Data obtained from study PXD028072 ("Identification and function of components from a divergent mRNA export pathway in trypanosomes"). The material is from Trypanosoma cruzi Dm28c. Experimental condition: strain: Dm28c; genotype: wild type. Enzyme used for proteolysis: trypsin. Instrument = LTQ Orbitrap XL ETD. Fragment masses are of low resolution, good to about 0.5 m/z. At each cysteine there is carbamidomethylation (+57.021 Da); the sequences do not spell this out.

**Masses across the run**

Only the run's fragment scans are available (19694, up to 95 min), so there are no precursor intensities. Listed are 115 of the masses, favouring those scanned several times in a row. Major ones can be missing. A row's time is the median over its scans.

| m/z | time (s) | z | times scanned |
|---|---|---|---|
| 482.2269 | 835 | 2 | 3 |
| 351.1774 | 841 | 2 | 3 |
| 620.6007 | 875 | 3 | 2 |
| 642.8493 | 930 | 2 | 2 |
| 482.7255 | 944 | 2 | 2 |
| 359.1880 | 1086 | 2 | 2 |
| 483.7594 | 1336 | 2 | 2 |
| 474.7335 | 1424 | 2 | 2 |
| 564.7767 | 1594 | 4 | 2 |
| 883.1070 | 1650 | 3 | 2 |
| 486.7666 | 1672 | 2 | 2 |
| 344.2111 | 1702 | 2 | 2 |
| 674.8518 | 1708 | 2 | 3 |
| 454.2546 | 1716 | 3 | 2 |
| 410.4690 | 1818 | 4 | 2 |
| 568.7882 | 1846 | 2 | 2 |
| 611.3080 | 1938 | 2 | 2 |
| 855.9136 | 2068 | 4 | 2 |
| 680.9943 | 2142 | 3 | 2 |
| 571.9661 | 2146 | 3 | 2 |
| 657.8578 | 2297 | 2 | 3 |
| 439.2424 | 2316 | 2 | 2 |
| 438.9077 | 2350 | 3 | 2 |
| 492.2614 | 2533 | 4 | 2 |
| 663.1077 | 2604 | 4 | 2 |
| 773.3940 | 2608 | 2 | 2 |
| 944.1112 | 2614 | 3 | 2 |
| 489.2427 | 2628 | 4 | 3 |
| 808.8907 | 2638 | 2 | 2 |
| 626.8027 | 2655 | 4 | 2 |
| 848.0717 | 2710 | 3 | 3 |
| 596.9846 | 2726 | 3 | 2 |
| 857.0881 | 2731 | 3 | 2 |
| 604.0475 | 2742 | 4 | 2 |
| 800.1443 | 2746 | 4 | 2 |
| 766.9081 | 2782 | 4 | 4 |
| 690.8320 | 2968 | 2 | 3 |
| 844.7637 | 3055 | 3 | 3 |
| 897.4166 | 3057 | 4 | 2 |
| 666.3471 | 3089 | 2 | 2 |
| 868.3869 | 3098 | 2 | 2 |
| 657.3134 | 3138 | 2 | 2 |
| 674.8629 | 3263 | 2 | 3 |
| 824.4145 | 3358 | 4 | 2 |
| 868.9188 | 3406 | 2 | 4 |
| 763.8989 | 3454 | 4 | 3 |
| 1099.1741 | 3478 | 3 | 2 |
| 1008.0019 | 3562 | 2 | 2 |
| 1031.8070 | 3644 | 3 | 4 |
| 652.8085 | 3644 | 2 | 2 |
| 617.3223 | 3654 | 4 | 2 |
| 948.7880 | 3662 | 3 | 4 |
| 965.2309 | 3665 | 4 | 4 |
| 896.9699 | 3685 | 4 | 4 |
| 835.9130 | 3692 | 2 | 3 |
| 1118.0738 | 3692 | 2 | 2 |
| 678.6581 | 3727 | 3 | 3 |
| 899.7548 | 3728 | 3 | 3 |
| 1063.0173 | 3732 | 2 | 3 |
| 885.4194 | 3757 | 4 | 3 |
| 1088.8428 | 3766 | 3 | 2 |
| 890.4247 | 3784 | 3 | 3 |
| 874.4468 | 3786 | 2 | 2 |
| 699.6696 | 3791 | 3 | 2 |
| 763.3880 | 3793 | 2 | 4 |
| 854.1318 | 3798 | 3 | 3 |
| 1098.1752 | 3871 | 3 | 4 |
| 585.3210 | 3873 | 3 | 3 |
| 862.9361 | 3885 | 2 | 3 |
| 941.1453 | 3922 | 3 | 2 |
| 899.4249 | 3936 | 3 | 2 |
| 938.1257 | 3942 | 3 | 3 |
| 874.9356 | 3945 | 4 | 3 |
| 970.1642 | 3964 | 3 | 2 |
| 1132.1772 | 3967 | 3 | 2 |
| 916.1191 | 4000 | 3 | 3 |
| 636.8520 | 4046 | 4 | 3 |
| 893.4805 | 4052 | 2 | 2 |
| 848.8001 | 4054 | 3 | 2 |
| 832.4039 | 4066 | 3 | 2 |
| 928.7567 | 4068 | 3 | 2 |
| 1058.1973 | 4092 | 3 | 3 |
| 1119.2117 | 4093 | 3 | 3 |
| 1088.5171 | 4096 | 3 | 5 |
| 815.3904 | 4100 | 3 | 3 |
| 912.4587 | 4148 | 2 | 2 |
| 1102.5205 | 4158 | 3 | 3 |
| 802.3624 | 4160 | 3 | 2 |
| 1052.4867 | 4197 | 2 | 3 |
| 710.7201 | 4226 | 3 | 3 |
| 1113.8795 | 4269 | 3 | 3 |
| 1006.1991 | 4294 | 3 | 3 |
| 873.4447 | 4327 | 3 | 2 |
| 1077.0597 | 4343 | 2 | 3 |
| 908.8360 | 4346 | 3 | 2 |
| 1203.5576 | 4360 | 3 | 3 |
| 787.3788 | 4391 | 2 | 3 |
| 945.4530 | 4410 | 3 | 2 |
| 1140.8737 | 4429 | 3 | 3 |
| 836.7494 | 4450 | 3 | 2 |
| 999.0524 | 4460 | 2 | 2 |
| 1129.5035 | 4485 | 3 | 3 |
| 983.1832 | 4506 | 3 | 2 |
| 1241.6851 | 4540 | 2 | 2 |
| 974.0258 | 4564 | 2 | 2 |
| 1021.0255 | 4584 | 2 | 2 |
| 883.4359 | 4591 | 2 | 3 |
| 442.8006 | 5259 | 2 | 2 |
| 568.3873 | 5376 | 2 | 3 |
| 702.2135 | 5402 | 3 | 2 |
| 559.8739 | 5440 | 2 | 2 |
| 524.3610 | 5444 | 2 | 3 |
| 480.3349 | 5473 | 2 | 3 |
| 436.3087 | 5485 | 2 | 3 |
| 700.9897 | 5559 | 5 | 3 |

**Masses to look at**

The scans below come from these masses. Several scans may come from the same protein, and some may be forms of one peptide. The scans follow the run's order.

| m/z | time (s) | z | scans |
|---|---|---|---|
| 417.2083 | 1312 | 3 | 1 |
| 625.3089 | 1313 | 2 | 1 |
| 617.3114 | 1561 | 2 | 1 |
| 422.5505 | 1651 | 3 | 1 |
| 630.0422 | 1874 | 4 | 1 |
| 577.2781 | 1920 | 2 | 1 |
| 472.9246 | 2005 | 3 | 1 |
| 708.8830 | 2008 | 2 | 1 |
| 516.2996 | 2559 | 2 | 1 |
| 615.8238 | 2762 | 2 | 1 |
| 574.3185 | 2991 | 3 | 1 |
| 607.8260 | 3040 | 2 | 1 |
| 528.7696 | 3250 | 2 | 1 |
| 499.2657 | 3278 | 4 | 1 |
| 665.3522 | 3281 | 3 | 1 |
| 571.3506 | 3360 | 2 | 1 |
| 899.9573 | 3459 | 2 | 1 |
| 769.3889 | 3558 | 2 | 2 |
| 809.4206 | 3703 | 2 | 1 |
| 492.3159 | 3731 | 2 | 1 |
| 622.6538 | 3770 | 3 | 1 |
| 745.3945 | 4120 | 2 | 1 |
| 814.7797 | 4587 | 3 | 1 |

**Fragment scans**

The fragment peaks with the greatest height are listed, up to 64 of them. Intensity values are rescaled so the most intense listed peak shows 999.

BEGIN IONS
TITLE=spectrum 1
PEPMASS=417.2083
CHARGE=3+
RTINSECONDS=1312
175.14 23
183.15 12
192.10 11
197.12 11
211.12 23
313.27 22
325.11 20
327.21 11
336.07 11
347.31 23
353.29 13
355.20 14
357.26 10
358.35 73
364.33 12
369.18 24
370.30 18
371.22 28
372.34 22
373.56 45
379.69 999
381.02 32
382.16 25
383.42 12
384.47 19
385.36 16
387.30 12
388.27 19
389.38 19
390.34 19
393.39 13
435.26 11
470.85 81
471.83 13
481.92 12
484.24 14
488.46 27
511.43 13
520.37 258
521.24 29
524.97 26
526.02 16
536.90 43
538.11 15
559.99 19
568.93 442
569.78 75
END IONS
Peaks accounted for: [(175.14, "y1"), (369.18, "y3"), (470.85, "y8++"), (520.37, "y9++"), (568.93, "y10++"), (379.69, "y10+++"), (211.12, "b2")]
Likeliest peptide: IPVAM[Oxidation]THDGHR
Assignment confidence: confident

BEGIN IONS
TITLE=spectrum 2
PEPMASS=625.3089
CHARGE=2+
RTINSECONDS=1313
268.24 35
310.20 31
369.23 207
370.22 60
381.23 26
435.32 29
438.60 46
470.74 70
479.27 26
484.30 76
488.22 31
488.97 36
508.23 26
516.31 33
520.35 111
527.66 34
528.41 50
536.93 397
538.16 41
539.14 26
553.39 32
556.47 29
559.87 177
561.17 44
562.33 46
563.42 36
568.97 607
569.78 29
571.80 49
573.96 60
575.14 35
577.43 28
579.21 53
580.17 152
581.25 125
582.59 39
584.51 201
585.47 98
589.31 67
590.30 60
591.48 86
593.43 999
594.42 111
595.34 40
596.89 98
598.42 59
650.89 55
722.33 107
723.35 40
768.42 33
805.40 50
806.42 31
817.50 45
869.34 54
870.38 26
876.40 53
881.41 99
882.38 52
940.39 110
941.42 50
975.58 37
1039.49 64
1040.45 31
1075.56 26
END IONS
Same neutral mass as scan 1, in a different charge state and at about the same time. Shared peaks include that scan's y3, y8++, y9++ and y10++.
Peaks accounted for: [(369.23, "y3"), (484.30, "y4"), (722.33, "y6"), (869.34, "y7"), (940.39, "y8"), (470.74, "y8++"), (1039.49, "y9"), (520.35, "y9++"), (568.97, "y10++"), (310.20, "b3"), (381.23, "b4"), (528.41, "b5"), (881.41, "b8"), (1075.56, "b10"), (559.87, "y10-H2O++"), (370.22, "y3 M+1"), (723.35, "y6 M+1"), (870.38, "y7 M+1"), (882.38, "b8 M+1"), (941.42, "y8 M+1"), (1040.45, "y9 M+1")]
Likeliest peptide: IPVAM[Oxidation]THDGHR
Assignment confidence: confident

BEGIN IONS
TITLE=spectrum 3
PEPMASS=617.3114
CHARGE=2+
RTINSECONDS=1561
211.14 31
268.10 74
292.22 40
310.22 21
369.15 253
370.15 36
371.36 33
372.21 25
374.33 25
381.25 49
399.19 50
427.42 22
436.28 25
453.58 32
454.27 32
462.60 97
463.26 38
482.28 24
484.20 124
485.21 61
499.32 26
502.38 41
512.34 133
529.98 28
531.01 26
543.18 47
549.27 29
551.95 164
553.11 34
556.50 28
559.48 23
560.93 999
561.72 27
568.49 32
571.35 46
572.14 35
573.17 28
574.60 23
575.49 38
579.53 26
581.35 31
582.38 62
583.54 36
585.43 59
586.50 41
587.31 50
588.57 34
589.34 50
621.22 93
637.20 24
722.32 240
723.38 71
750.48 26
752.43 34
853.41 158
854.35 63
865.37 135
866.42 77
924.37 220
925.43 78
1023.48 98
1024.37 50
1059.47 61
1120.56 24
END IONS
Compared with scan 1, this peptide measures about 15.99 Da lighter. The peaks in common include that scan's b2 and y3. Moved by the same mass, divided by the ion's charge: that scan's y8++ to 462.60, y10++ to 560.93.
Peaks accounted for: [(369.15, "y3"), (484.20, "y4"), (621.22, "y5"), (722.32, "y6"), (853.41, "y7"), (924.37, "y8"), (462.60, "y8++"), (1023.48, "y9"), (1120.56, "y10"), (560.93, "y10++"), (211.14, "b2"), (310.22, "b3"), (381.25, "b4"), (750.48, "b7"), (865.37, "b8"), (1059.47, "b10"), (551.95, "y10-H2O++"), (292.22, "b3-H2O"), (512.34, "b5 or y9++"), (370.15, "y3 M+1"), (723.38, "y6 M+1"), (854.35, "y7 M+1"), (866.42, "b8 M+1"), (925.43, "y8 M+1"), (1024.37, "y9 M+1")]
Likeliest peptide: IPVAMTHDGHR
Assignment confidence: confident

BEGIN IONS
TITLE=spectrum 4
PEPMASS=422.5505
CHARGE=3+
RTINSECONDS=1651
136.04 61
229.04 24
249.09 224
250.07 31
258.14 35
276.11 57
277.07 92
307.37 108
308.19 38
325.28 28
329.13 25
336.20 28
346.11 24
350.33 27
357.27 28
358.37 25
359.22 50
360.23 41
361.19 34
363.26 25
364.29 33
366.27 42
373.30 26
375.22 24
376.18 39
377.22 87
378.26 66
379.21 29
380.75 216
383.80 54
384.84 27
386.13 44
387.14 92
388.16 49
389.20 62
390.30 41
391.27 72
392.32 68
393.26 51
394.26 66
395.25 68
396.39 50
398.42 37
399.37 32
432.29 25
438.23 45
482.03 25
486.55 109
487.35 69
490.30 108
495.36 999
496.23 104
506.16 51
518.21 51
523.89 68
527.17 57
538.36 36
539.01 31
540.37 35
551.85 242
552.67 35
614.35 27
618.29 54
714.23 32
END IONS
Peaks accounted for: [(276.11, "y2"), (518.21, "y4"), (380.75, "y6++"), (495.36, "y8++"), (277.07, "b2"), (391.27, "b3"), (506.16, "b4"), (387.14, "y3-H2O"), (249.09, "a2")]
Likeliest peptide: YINDNKLEEK
Assignment confidence: confident

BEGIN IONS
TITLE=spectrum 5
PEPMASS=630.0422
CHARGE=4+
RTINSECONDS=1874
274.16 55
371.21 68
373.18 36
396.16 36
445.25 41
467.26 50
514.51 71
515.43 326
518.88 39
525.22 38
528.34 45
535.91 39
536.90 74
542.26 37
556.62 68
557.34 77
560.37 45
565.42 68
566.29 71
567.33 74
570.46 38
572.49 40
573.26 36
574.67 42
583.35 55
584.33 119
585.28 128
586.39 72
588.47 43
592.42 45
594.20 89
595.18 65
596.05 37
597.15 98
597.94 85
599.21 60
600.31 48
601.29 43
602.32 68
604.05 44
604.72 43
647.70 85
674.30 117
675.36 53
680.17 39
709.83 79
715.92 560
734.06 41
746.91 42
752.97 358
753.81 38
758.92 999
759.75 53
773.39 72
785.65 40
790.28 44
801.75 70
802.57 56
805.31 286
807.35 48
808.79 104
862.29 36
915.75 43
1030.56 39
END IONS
Peaks accounted for: none
Likeliest peptide: unassigned

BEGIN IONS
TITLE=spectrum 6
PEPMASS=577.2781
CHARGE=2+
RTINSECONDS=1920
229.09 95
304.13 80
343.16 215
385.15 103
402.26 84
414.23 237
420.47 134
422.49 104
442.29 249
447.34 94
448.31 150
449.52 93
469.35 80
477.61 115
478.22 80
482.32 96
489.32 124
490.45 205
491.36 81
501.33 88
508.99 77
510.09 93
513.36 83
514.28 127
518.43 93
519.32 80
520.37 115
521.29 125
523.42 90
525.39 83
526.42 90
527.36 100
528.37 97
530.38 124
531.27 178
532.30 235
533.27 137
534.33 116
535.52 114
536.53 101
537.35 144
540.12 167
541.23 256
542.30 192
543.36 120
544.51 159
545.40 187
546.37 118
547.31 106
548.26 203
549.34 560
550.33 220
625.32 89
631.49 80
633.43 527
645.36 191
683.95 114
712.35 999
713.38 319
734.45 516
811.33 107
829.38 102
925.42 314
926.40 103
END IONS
Peaks accounted for: [(420.47, "y4"), (549.34, "y5"), (712.35, "y6"), (811.33, "y7"), (925.42, "y8"), (229.09, "b2"), (343.16, "b3"), (442.29, "b4"), (734.45, "b6"), (414.23, "a4"), (550.33, "y5 M+1"), (713.38, "y6 M+1"), (926.40, "y8 M+1")]
Likeliest peptide: VENVYT[Formyl]STGR
Assignment confidence: unlikely
Also possible: VENVYTS[Formyl]TGR [unlikely]; VENVYTST[Formyl]GR [unlikely]

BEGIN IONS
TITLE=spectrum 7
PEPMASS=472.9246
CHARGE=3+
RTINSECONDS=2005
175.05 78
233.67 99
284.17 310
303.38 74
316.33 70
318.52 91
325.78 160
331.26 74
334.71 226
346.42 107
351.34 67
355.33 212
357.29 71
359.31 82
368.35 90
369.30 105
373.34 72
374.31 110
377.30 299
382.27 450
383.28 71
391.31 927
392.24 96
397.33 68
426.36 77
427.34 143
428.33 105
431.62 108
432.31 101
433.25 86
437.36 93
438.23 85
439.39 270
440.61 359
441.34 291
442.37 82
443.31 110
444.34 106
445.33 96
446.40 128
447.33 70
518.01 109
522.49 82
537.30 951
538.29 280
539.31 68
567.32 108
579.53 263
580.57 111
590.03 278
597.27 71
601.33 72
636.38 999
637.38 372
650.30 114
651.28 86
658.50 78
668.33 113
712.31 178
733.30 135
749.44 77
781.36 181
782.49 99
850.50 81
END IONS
Peaks accounted for: [(374.31, "y3"), (537.30, "y4"), (636.38, "y5"), (749.44, "y6"), (850.50, "y7"), (590.03, "y10++"), (658.50, "y11++"), (567.32, "b5"), (284.17, "b5++"), (668.33, "b6"), (334.71, "b6++"), (781.36, "b7"), (391.31, "b7++"), (440.61, "b8++"), (522.49, "b9++"), (579.53, "b10++"), (357.29, "y3-NH3"), (377.30, "b3-H2O"), (325.78, "b6-H2O++"), (382.27, "b7-H2O++"), (538.29, "y4 M+1"), (637.38, "y5 M+1"), (782.49, "b7 M+1")]
Likeliest peptide: THRGDTLVYNLK
Assignment confidence: confident

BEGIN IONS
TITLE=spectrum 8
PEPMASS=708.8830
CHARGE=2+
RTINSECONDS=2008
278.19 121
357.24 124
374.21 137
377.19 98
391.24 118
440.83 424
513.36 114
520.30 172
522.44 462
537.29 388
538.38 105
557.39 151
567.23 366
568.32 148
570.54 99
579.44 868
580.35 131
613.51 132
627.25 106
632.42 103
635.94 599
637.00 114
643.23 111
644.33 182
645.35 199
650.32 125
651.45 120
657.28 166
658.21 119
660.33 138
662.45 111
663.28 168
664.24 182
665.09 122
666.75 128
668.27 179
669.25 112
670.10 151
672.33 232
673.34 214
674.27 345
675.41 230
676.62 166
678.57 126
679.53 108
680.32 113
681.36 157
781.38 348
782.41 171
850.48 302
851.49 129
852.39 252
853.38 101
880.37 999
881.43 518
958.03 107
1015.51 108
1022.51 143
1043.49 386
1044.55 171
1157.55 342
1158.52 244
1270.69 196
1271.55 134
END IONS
The same neutral mass as scan 7, in a different charge state and at about the same time. Recurring here: that scan's b6, b7, b8++, b9++, b10++, y3, y4 and y7.
Peaks accounted for: [(374.21, "y3"), (537.29, "y4"), (850.48, "y7"), (1022.51, "y9"), (567.23, "b5"), (668.27, "b6"), (781.38, "b7"), (880.37, "b8"), (440.83, "b8++"), (1043.49, "b9"), (522.44, "b9++"), (1157.55, "b10"), (579.44, "b10++"), (1270.69, "b11"), (635.94, "b11++"), (377.19, "b3-H2O"), (650.32, "b6-H2O"), (1015.51, "a9"), (538.38, "y4 M+1"), (568.32, "b5 M+1"), (782.41, "b7 M+1"), (851.49, "y7 M+1"), (881.43, "b8 M+1"), (1044.55, "b9 M+1"), (1158.52, "b10 M+1"), (1271.55, "b11 M+1")]
Likeliest peptide: THRGDTLVYNLK
Assignment confidence: confident

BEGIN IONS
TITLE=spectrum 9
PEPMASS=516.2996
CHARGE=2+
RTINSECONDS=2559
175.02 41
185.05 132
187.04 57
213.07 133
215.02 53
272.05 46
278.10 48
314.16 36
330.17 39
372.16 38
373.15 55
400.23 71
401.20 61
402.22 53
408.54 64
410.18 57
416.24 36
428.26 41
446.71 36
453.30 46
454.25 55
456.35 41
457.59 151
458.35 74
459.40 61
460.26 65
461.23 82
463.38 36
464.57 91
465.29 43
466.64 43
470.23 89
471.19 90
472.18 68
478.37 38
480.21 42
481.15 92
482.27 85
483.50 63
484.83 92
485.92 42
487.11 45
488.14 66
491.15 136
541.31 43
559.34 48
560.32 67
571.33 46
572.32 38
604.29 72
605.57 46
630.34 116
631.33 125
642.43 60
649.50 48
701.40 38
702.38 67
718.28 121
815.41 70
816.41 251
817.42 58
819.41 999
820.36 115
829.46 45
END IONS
Peaks accounted for: [(278.10, "y2"), (491.15, "y4"), (604.29, "y5"), (718.28, "y6"), (819.41, "y7"), (213.07, "b2"), (314.16, "b3"), (428.26, "b4"), (541.31, "b5"), (185.05, "a2"), (400.23, "a4"), (820.36, "y7 M+1")]
Likeliest peptide: VITNINVMK
Assignment confidence: confident

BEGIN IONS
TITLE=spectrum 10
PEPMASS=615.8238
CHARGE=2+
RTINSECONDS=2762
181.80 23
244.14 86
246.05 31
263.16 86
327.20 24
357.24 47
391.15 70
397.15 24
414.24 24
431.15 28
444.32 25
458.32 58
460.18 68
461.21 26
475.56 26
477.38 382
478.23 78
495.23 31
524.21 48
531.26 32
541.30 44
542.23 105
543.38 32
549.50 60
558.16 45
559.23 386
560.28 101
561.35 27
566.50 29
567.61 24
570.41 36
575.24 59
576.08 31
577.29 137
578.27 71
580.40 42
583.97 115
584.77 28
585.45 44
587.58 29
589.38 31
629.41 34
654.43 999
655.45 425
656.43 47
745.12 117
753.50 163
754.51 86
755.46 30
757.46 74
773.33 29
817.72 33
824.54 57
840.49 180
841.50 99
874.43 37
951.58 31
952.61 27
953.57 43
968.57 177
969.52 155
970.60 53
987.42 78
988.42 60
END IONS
Peaks accounted for: [(244.14, "y2"), (357.24, "y3"), (458.32, "y4"), (654.43, "y6"), (753.50, "y7"), (840.49, "y8"), (968.57, "y9"), (263.16, "b2"), (391.15, "b3"), (577.29, "b5"), (773.33, "b7"), (874.43, "b8"), (987.42, "b9"), (951.58, "y9-NH3"), (460.18, "b4-H2O"), (559.23, "b5-H2O"), (560.28, "b5-H2O M+1"), (655.45, "y6 M+1"), (754.51, "y7 M+1"), (841.50, "y8 M+1"), (988.42, "b9 M+1")]
Likeliest peptide: DM[Oxidation]QSVPVTLPK
Assignment confidence: confident

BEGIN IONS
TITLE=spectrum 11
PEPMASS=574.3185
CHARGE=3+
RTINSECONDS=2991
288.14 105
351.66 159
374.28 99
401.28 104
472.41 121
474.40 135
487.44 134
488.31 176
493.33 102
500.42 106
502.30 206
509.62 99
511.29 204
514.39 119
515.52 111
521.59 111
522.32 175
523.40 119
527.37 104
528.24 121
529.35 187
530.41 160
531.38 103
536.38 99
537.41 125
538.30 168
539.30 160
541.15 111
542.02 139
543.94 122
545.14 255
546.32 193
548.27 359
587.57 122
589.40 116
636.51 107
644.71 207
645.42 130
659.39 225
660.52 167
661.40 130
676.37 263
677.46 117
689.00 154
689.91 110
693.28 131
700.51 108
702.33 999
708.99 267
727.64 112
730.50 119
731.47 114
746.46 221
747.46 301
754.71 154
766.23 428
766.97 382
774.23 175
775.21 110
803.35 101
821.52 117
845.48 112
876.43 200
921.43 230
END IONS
Peaks accounted for: [(288.14, "y2"), (401.28, "y3"), (548.27, "y4"), (676.37, "y5"), (747.46, "y6"), (876.43, "y7"), (474.40, "y8++"), (589.40, "b5"), (845.48, "b8"), (587.57, "b11++"), (677.46, "y5 M+1")]
Likeliest peptide: LKYALNAAEAQM[Oxidation]ILR
Assignment confidence: confident

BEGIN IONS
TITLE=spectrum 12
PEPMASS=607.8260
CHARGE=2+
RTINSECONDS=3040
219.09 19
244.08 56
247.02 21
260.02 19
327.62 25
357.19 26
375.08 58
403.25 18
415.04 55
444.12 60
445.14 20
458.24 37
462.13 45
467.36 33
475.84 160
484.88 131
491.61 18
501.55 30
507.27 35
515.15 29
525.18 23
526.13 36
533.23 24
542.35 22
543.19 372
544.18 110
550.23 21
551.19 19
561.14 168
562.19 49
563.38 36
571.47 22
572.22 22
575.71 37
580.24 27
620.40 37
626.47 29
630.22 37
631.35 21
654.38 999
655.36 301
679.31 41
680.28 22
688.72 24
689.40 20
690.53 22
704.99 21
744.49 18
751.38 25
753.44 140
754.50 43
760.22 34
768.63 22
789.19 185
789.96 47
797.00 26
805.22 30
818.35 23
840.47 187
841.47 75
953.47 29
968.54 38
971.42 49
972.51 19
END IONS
Against scan 10, the neutral mass is about 16.00 Da lighter. The peaks in common include that scan's y2, y3, y4, y6, y7, y8 and y9. Shifted by that mass: scan 10's b2 to 247.02, b3 to 375.08, b5 to 561.14, b9 to 971.42.
Peaks accounted for: [(244.08, "y2"), (357.19, "y3"), (458.24, "y4"), (654.38, "y6"), (327.62, "y6++"), (753.44, "y7"), (840.47, "y8"), (968.54, "y9"), (484.88, "y9++"), (550.23, "y10++"), (247.02, "b2"), (375.08, "b3"), (462.13, "b4"), (561.14, "b5"), (971.42, "b9"), (475.84, "y9-H2O++"), (444.12, "b4-H2O"), (543.19, "b5-H2O"), (953.47, "b9-H2O"), (219.09, "a2"), (533.23, "a5"), (630.22, "a6"), (562.19, "b5 M+1"), (655.36, "y6 M+1"), (754.50, "y7 M+1"), (972.51, "b9 M+1")]
Likeliest peptide: DMQSVPVTLPK
Assignment confidence: confident

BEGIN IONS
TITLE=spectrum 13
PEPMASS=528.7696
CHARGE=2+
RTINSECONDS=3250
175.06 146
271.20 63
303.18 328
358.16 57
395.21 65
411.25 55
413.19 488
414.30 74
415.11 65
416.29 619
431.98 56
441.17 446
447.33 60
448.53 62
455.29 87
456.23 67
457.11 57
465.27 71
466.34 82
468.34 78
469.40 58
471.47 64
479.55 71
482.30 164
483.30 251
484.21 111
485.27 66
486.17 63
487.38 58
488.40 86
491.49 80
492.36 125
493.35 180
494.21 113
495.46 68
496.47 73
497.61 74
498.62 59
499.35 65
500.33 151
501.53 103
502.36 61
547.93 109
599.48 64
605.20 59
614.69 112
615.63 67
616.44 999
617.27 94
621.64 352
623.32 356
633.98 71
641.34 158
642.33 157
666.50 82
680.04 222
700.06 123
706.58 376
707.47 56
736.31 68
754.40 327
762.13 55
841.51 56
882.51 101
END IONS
Peaks accounted for: [(175.06, "y1"), (303.18, "y2"), (416.29, "y3"), (616.44, "y5"), (441.17, "b4"), (641.34, "b6"), (754.40, "b7"), (882.51, "b8"), (599.48, "y5-NH3"), (623.32, "b6-H2O"), (736.31, "b7-H2O"), (617.27, "y5 M+1")]
Likeliest peptide: [Gln->pyro-Glu]-QDDVSLLQR
Assignment confidence: likely

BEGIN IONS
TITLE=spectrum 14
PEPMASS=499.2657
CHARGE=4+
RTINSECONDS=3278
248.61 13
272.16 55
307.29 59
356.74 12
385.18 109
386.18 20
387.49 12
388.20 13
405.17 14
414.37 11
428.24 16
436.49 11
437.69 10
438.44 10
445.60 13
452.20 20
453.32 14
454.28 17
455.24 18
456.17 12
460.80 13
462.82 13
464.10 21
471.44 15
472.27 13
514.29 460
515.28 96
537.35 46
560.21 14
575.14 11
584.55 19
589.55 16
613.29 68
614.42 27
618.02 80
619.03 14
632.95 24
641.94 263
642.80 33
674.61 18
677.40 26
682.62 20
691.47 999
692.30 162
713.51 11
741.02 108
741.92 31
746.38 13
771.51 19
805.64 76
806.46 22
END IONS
Peaks accounted for: [(272.16, "y2"), (385.18, "y3"), (514.29, "y4"), (613.29, "y5"), (307.29, "y5++"), (641.94, "b11++"), (691.47, "b12++"), (741.02, "b13++"), (805.64, "b14++"), (632.95, "b11-H2O++"), (386.18, "y3 M+1"), (515.28, "y4 M+1"), (614.42, "y5 M+1")]
Likeliest peptide: KDTKYPVGFMDVVEIPR
Assignment confidence: probable

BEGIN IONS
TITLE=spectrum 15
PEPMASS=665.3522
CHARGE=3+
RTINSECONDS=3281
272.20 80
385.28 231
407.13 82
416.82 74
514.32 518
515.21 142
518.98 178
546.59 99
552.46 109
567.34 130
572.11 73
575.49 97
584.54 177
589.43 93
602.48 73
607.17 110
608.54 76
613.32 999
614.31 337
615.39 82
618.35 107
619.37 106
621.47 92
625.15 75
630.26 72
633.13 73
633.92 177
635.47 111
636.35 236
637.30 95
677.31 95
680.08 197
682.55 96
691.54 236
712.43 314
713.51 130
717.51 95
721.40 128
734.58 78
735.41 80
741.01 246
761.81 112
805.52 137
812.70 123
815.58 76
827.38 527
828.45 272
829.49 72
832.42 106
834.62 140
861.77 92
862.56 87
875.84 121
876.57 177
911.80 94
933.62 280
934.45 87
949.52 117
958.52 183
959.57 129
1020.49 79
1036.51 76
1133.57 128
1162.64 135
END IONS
Same neutral mass as scan 14, in a different charge state and at about the same time. The peaks in common include that scan's b12++, b13++, b14++, y2, y3, y4 and y5.
Peaks accounted for: [(272.20, "y2"), (385.28, "y3"), (514.32, "y4"), (613.32, "y5"), (712.43, "y6"), (827.38, "y7"), (958.52, "y8"), (1162.64, "y10"), (680.08, "y12++"), (875.84, "y15++"), (933.62, "y16++"), (636.35, "b5"), (832.42, "b7"), (416.82, "b7++"), (1036.51, "b9"), (518.98, "b9++"), (691.54, "b12++"), (741.01, "b13++"), (805.52, "b14++"), (618.35, "b5-H2O"), (815.58, "b7-NH3"), (682.55, "b12-H2O++"), (584.54, "b10++ or y15+++"), (515.21, "y4 M+1"), (614.31, "y5 M+1"), (637.30, "b5 M+1"), (713.51, "y6 M+1"), (828.45, "y7 M+1"), (959.57, "y8 M+1")]
Likeliest peptide: KDTKYPVGFMDVVEIPR
Assignment confidence: confident

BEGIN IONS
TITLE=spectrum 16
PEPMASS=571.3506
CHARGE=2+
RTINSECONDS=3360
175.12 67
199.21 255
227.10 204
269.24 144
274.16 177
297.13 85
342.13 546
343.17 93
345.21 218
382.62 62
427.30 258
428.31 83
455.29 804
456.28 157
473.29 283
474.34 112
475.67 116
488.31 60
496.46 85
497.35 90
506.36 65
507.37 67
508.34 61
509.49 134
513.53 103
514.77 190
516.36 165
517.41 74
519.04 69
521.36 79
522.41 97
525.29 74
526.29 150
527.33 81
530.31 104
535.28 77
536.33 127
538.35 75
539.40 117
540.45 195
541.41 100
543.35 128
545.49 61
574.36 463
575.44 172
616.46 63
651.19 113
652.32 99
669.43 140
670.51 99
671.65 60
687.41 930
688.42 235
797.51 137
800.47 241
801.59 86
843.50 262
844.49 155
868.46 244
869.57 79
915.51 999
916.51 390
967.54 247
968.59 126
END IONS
Peaks accounted for: [(175.12, "y1"), (274.16, "y2"), (345.21, "y3"), (473.29, "y4"), (574.36, "y5"), (687.41, "y6"), (800.47, "y7"), (915.51, "y8"), (514.77, "y9++"), (227.10, "b2"), (342.13, "b3"), (455.29, "b4"), (669.43, "b6"), (797.51, "b7"), (868.46, "b8"), (967.54, "b9"), (199.21, "a2"), (427.30, "a4"), (474.34, "y4 M+1"), (575.44, "y5 M+1"), (688.42, "y6 M+1"), (801.59, "y7 M+1"), (869.57, "b8 M+1"), (916.51, "y8 M+1"), (968.59, "b9 M+1")]
Likeliest peptide: IIDLITQAVR
Assignment confidence: confident

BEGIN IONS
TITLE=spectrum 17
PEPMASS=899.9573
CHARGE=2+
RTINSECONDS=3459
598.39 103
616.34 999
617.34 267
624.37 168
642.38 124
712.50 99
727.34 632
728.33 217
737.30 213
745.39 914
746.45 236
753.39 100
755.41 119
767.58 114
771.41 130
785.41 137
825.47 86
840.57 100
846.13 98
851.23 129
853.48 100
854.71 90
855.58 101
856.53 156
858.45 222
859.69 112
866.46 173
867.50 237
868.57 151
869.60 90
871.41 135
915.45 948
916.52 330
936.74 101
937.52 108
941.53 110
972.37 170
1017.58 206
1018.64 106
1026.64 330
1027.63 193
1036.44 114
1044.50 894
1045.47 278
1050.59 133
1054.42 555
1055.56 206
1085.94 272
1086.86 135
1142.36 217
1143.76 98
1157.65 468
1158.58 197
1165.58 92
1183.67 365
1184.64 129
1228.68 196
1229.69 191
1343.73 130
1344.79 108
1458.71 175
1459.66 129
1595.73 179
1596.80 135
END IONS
Peaks accounted for: [(616.34, "y6"), (745.39, "y7"), (858.45, "y8"), (915.45, "y9"), (1044.50, "y10"), (1157.65, "y11"), (1228.68, "y12"), (1343.73, "y13"), (1458.71, "y14"), (642.38, "b7"), (755.41, "b8"), (941.53, "b10"), (1054.42, "b11"), (1183.67, "b12"), (1595.73, "b16"), (624.37, "b7-H2O"), (737.30, "b8-H2O"), (866.46, "b9-H2O"), (1165.58, "b12-H2O"), (727.34, "y7-H2O or a8"), (617.34, "y6 M+1"), (746.45, "y7 M+1"), (916.52, "y9 M+1"), (1045.47, "y10 M+1"), (1055.56, "b11 M+1"), (1158.58, "y11 M+1"), (1184.64, "b12 M+1"), (1229.69, "y12 M+1"), (1344.79, "y13 M+1"), (1459.66, "y14 M+1"), (1596.80, "b16 M+1")]
Likeliest peptide: LGAVDDALEGIEPTDVGK
Assignment confidence: confident

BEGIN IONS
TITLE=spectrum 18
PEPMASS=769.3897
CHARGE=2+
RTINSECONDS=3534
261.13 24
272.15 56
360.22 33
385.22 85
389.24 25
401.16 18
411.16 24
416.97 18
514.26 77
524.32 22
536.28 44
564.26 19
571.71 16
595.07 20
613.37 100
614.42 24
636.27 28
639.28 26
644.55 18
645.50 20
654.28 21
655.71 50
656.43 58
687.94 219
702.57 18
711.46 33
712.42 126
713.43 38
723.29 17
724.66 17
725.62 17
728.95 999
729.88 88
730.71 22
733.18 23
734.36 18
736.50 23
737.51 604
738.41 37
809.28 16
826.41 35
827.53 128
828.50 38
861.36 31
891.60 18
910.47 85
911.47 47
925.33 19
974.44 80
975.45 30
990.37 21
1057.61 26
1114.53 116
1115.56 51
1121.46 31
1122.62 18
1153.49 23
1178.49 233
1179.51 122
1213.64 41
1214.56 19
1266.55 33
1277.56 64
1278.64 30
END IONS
Against scan 14, this peptide measures about 456.27 Da lighter. Recurring here: that scan's y2, y3, y4 and y5.
Peaks accounted for: [(272.15, "y2"), (385.22, "y3"), (514.26, "y4"), (613.37, "y5"), (712.42, "y6"), (827.53, "y7"), (974.44, "y8"), (1121.46, "y9"), (1178.49, "y10"), (1277.56, "y11"), (639.28, "y11++"), (687.94, "y12++"), (261.13, "b2"), (360.22, "b3"), (564.26, "b5"), (826.41, "b7"), (925.33, "b8"), (1153.49, "b10"), (1266.55, "b11"), (389.24, "a4"), (536.28, "a5"), (614.42, "y5 M+1"), (713.43, "y6 M+1"), (828.50, "y7 M+1"), (975.45, "y8 M+1"), (1122.62, "y9 M+1"), (1179.51, "y10 M+1"), (1278.64, "y11 M+1")]
Likeliest peptide: YPVGFM[Oxidation]DVVEIPR
Assignment confidence: confident

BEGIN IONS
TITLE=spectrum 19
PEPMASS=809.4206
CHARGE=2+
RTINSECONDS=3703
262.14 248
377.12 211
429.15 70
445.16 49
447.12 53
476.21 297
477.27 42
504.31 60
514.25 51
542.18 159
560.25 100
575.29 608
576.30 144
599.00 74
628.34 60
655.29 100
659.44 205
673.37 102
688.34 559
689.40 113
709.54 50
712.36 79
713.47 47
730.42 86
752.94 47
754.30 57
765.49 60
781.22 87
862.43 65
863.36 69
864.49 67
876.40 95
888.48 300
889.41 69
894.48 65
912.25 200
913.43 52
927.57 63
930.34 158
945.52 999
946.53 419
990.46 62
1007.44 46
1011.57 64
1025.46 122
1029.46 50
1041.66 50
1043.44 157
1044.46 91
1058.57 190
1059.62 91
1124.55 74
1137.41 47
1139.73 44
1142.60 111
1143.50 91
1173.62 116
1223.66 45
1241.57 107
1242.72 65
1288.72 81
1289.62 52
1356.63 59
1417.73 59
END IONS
Peaks accounted for: [(262.14, "y2"), (377.12, "y3"), (476.21, "y4"), (575.29, "y5"), (688.34, "y6"), (888.48, "y8"), (945.52, "y9"), (1058.57, "y10"), (1173.62, "y11"), (1288.72, "y12"), (1417.73, "y13"), (709.54, "y13++"), (752.94, "y14++"), (445.16, "b4"), (560.25, "b5"), (673.37, "b6"), (730.42, "b7"), (930.34, "b9"), (1043.44, "b10"), (1142.60, "b11"), (1241.57, "b12"), (1356.63, "b13"), (927.57, "y9-H2O"), (1041.66, "y10-NH3"), (542.18, "b5-H2O"), (655.29, "b6-H2O"), (712.36, "b7-H2O"), (1025.46, "b10-H2O"), (1124.55, "b11-H2O"), (1223.66, "b12-H2O"), (477.27, "y4 M+1"), (576.30, "y5 M+1"), (689.40, "y6 M+1"), (713.47, "b7-H2O M+1"), (889.41, "y8 M+1"), (946.53, "y9 M+1"), (1044.46, "b10 M+1"), (1059.62, "y10 M+1"), (1143.50, "b11 M+1"), (1242.72, "b12 M+1"), (1289.62, "y12 M+1")]
Likeliest peptide: ISEDDLGSLIVVDSR
Assignment confidence: confident

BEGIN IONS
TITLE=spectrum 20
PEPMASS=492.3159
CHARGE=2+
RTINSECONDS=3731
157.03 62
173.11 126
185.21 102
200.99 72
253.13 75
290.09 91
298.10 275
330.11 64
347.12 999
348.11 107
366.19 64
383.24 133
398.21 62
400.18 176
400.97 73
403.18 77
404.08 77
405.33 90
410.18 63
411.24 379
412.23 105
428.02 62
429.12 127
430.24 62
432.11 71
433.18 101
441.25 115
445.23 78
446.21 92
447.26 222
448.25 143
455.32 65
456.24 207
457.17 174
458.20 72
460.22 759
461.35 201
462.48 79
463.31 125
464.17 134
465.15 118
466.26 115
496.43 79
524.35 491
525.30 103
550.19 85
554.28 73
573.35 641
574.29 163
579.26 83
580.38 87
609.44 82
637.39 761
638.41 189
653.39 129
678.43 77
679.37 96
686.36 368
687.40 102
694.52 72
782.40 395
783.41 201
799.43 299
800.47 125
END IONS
Peaks accounted for: [(290.09, "y2"), (347.12, "y3"), (460.22, "y4"), (573.35, "y5"), (686.36, "y6"), (799.43, "y7"), (400.18, "y7++"), (185.21, "b2"), (298.10, "b3"), (411.24, "b4"), (524.35, "b5"), (637.39, "b6"), (694.52, "b7"), (330.11, "y3-NH3"), (782.40, "y7-NH3"), (383.24, "a4"), (496.43, "a5"), (609.44, "a6"), (412.23, "b4 M+1"), (461.35, "y4 M+1"), (525.30, "b5 M+1"), (574.29, "y5 M+1"), (638.41, "b6 M+1"), (687.40, "y6 M+1"), (783.41, "y7-NH3 M+1"), (800.47, "y7 M+1")]
Likeliest peptide: ALLLLLGDR
Assignment confidence: confident

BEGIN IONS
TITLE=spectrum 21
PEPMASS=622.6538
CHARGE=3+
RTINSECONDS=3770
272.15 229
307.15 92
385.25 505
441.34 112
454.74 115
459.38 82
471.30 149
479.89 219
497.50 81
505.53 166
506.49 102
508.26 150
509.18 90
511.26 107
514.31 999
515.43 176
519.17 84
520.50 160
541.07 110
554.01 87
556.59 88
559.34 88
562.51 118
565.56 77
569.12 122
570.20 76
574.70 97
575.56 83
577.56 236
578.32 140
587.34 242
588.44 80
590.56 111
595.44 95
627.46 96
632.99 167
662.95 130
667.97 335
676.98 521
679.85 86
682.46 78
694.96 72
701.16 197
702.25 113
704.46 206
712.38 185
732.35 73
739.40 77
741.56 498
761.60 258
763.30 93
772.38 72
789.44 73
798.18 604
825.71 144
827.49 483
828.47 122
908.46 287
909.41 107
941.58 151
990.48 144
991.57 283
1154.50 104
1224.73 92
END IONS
Relative to scan 14, this peptide measures about 128.09 Da lighter. Shared peaks include that scan's y2, y3, y4 and y5++. Shifted by that mass, divided by the ion's charge: that scan's b12++ to 627.46 (b11++ here), b13++ to 676.98 (b12++ here), b14++ to 741.56 (b13++ here).
Peaks accounted for: [(272.15, "y2"), (385.25, "y3"), (514.31, "y4"), (307.15, "y5++"), (712.38, "y6"), (827.49, "y7"), (479.89, "y8++"), (679.85, "y12++"), (761.60, "y13++"), (825.71, "y14++"), (508.26, "b4"), (704.46, "b6"), (908.46, "b8"), (454.74, "b8++"), (520.50, "b9++"), (1154.50, "b10"), (627.46, "b11++"), (676.98, "b12++"), (741.56, "b13++"), (798.18, "b14++"), (587.34, "b5-H2O"), (511.26, "b9-H2O++"), (667.97, "b12-H2O++"), (732.35, "b13-H2O++"), (515.43, "y4 M+1"), (588.44, "b5-H2O M+1"), (828.47, "y7 M+1"), (909.41, "b8 M+1")]
Likeliest peptide: DTKYPVGFMDVVEIPR
Assignment confidence: confident

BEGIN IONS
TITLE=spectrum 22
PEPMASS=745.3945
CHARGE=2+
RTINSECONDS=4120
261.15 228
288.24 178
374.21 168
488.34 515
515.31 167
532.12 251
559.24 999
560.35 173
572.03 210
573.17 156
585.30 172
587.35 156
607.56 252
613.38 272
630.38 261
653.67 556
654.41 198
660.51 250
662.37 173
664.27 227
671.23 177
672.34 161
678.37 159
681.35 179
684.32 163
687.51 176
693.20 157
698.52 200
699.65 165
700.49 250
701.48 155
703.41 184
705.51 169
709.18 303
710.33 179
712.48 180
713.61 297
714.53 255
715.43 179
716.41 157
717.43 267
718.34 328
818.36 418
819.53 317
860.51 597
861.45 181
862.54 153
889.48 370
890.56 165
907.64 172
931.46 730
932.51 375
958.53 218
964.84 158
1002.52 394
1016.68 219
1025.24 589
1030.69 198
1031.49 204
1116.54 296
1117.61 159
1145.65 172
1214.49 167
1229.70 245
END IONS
Peaks accounted for: [(288.24, "y2"), (532.12, "y4"), (660.51, "y5"), (860.51, "y7"), (931.46, "y8"), (1002.52, "y9"), (1116.54, "y10"), (1229.70, "y11"), (261.15, "b2"), (374.21, "b3"), (488.34, "b4"), (559.24, "b5"), (630.38, "b6"), (958.53, "b9"), (515.31, "y4-NH3"), (613.38, "b6-NH3"), (560.35, "b5 M+1"), (861.45, "y7 M+1"), (932.51, "y8 M+1"), (1117.61, "y10 M+1")]
Likeliest peptide: [Delta:H(2)C(2)]-YALNAAEAQMILR
Assignment confidence: probable

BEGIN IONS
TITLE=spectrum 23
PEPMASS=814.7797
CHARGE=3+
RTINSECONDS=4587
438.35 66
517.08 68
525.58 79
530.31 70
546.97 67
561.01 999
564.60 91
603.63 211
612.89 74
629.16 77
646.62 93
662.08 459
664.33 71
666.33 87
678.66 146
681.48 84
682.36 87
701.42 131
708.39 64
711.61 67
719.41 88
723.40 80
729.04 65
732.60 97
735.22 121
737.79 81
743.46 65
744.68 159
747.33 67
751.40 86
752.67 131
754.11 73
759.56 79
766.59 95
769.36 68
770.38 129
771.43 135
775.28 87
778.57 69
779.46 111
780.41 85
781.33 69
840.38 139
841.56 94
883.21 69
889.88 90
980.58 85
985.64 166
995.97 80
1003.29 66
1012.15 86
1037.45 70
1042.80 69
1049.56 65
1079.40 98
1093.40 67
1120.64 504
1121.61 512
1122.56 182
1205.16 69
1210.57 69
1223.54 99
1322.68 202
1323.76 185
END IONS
Peaks accounted for: [(1120.64, "y9"), (561.01, "y9++"), (980.58, "y17++"), (1223.54, "b12"), (1322.68, "b13"), (662.08, "b13++"), (840.38, "b16++"), (708.39, "y12-H2O++"), (682.36, "b7-H2O"), (779.46, "b8-H2O"), (546.97, "b11-H2O++"), (701.42, "b14-H2O++"), (769.36, "a8"), (603.63, "b12-H2O++ or y5"), (1323.76, "b13 M+1")]
Likeliest peptide: NLAALGCPVLTLVPPYCTLLTR
Assignment confidence: possible

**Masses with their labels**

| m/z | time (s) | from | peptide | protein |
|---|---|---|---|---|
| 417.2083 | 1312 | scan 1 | IPVAM[Oxidation]THDGHR | rpS4-3 |
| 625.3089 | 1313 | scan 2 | IPVAM[Oxidation]THDGHR | rpS4-3 |
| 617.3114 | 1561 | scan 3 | IPVAMTHDGHR | rpS4-3 |
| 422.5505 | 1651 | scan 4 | YINDNKLEEK | Protein mkt1 (V5BX20) |
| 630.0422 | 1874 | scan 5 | unknown | - |
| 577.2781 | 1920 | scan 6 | VENVYT[Formyl]STGR (site uncertain) | rpS4-3 |
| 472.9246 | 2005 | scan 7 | THRGDTLVYNLK | rpS4-3 |
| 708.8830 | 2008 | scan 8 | THRGDTLVYNLK | rpS4-3 |
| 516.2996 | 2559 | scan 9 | VITNINVMK | Protein mkt1 (V5BX20) |
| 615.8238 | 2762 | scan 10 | DM[Oxidation]QSVPVTLPK | rpS4-3 |
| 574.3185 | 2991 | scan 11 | LKYALNAAEAQM[Oxidation]ILR | rpS4-3 |
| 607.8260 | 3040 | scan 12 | DMQSVPVTLPK | rpS4-3 |
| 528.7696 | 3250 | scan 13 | [Gln->pyro-Glu]-QDDVSLLQR (uncertain) | Protein mkt1 (V5BX20), if the peptide is right |
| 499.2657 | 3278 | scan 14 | KDTKYPVGFMDVVEIPR | rpS4-3 |
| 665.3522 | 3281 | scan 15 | KDTKYPVGFMDVVEIPR | rpS4-3 |
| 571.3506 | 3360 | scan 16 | IIDLITQAVR | Protein mkt1 (V5BX20) |
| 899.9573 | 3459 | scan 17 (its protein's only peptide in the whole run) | LGAVDDALEGIEPTDVGK | Putative retrotransposon hot spot (RHS) protein (A0A2V2VH58) (rests on one peptide) |
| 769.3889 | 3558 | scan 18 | YPVGFM[Oxidation]DVVEIPR | rpS4-3 |
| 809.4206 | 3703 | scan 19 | ISEDDLGSLIVVDSR | Protein mkt1 (V5BX20) |
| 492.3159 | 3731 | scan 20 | ALLLLLGDR | RNA cytidine acetyltransferase (V5BJF5) |
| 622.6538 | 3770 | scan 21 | DTKYPVGFMDVVEIPR | rpS4-3 |
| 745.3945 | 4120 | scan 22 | [Delta:H(2)C(2)]-YALNAAEAQMILR | rpS4-3 |
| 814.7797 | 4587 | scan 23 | NLAALGCPVLTLVPPYCTLLTR (uncertain) | Protein mkt1 (V5BX20), if the peptide is right |

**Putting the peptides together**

- Scans 1, 2, 3, 6, 7, 8, 10, 11, 12, 14, 15, 18, 21 and 22: 9 peptides of 40S ribosomal protein S4 (rpS4-3, O62594). These scans cover residues 49-63, 75-91, 123-143, 151-162 and 228-238 of its 273 residues.
- Scans 4, 9, 16 and 19: 4 peptides of Protein mkt1 (TCDM_02077, V5BX20). These scans cover residues 14-23, 48-57, 211-219 and 236-250 of its 734 residues. Scans 13 and 23 may belong here too.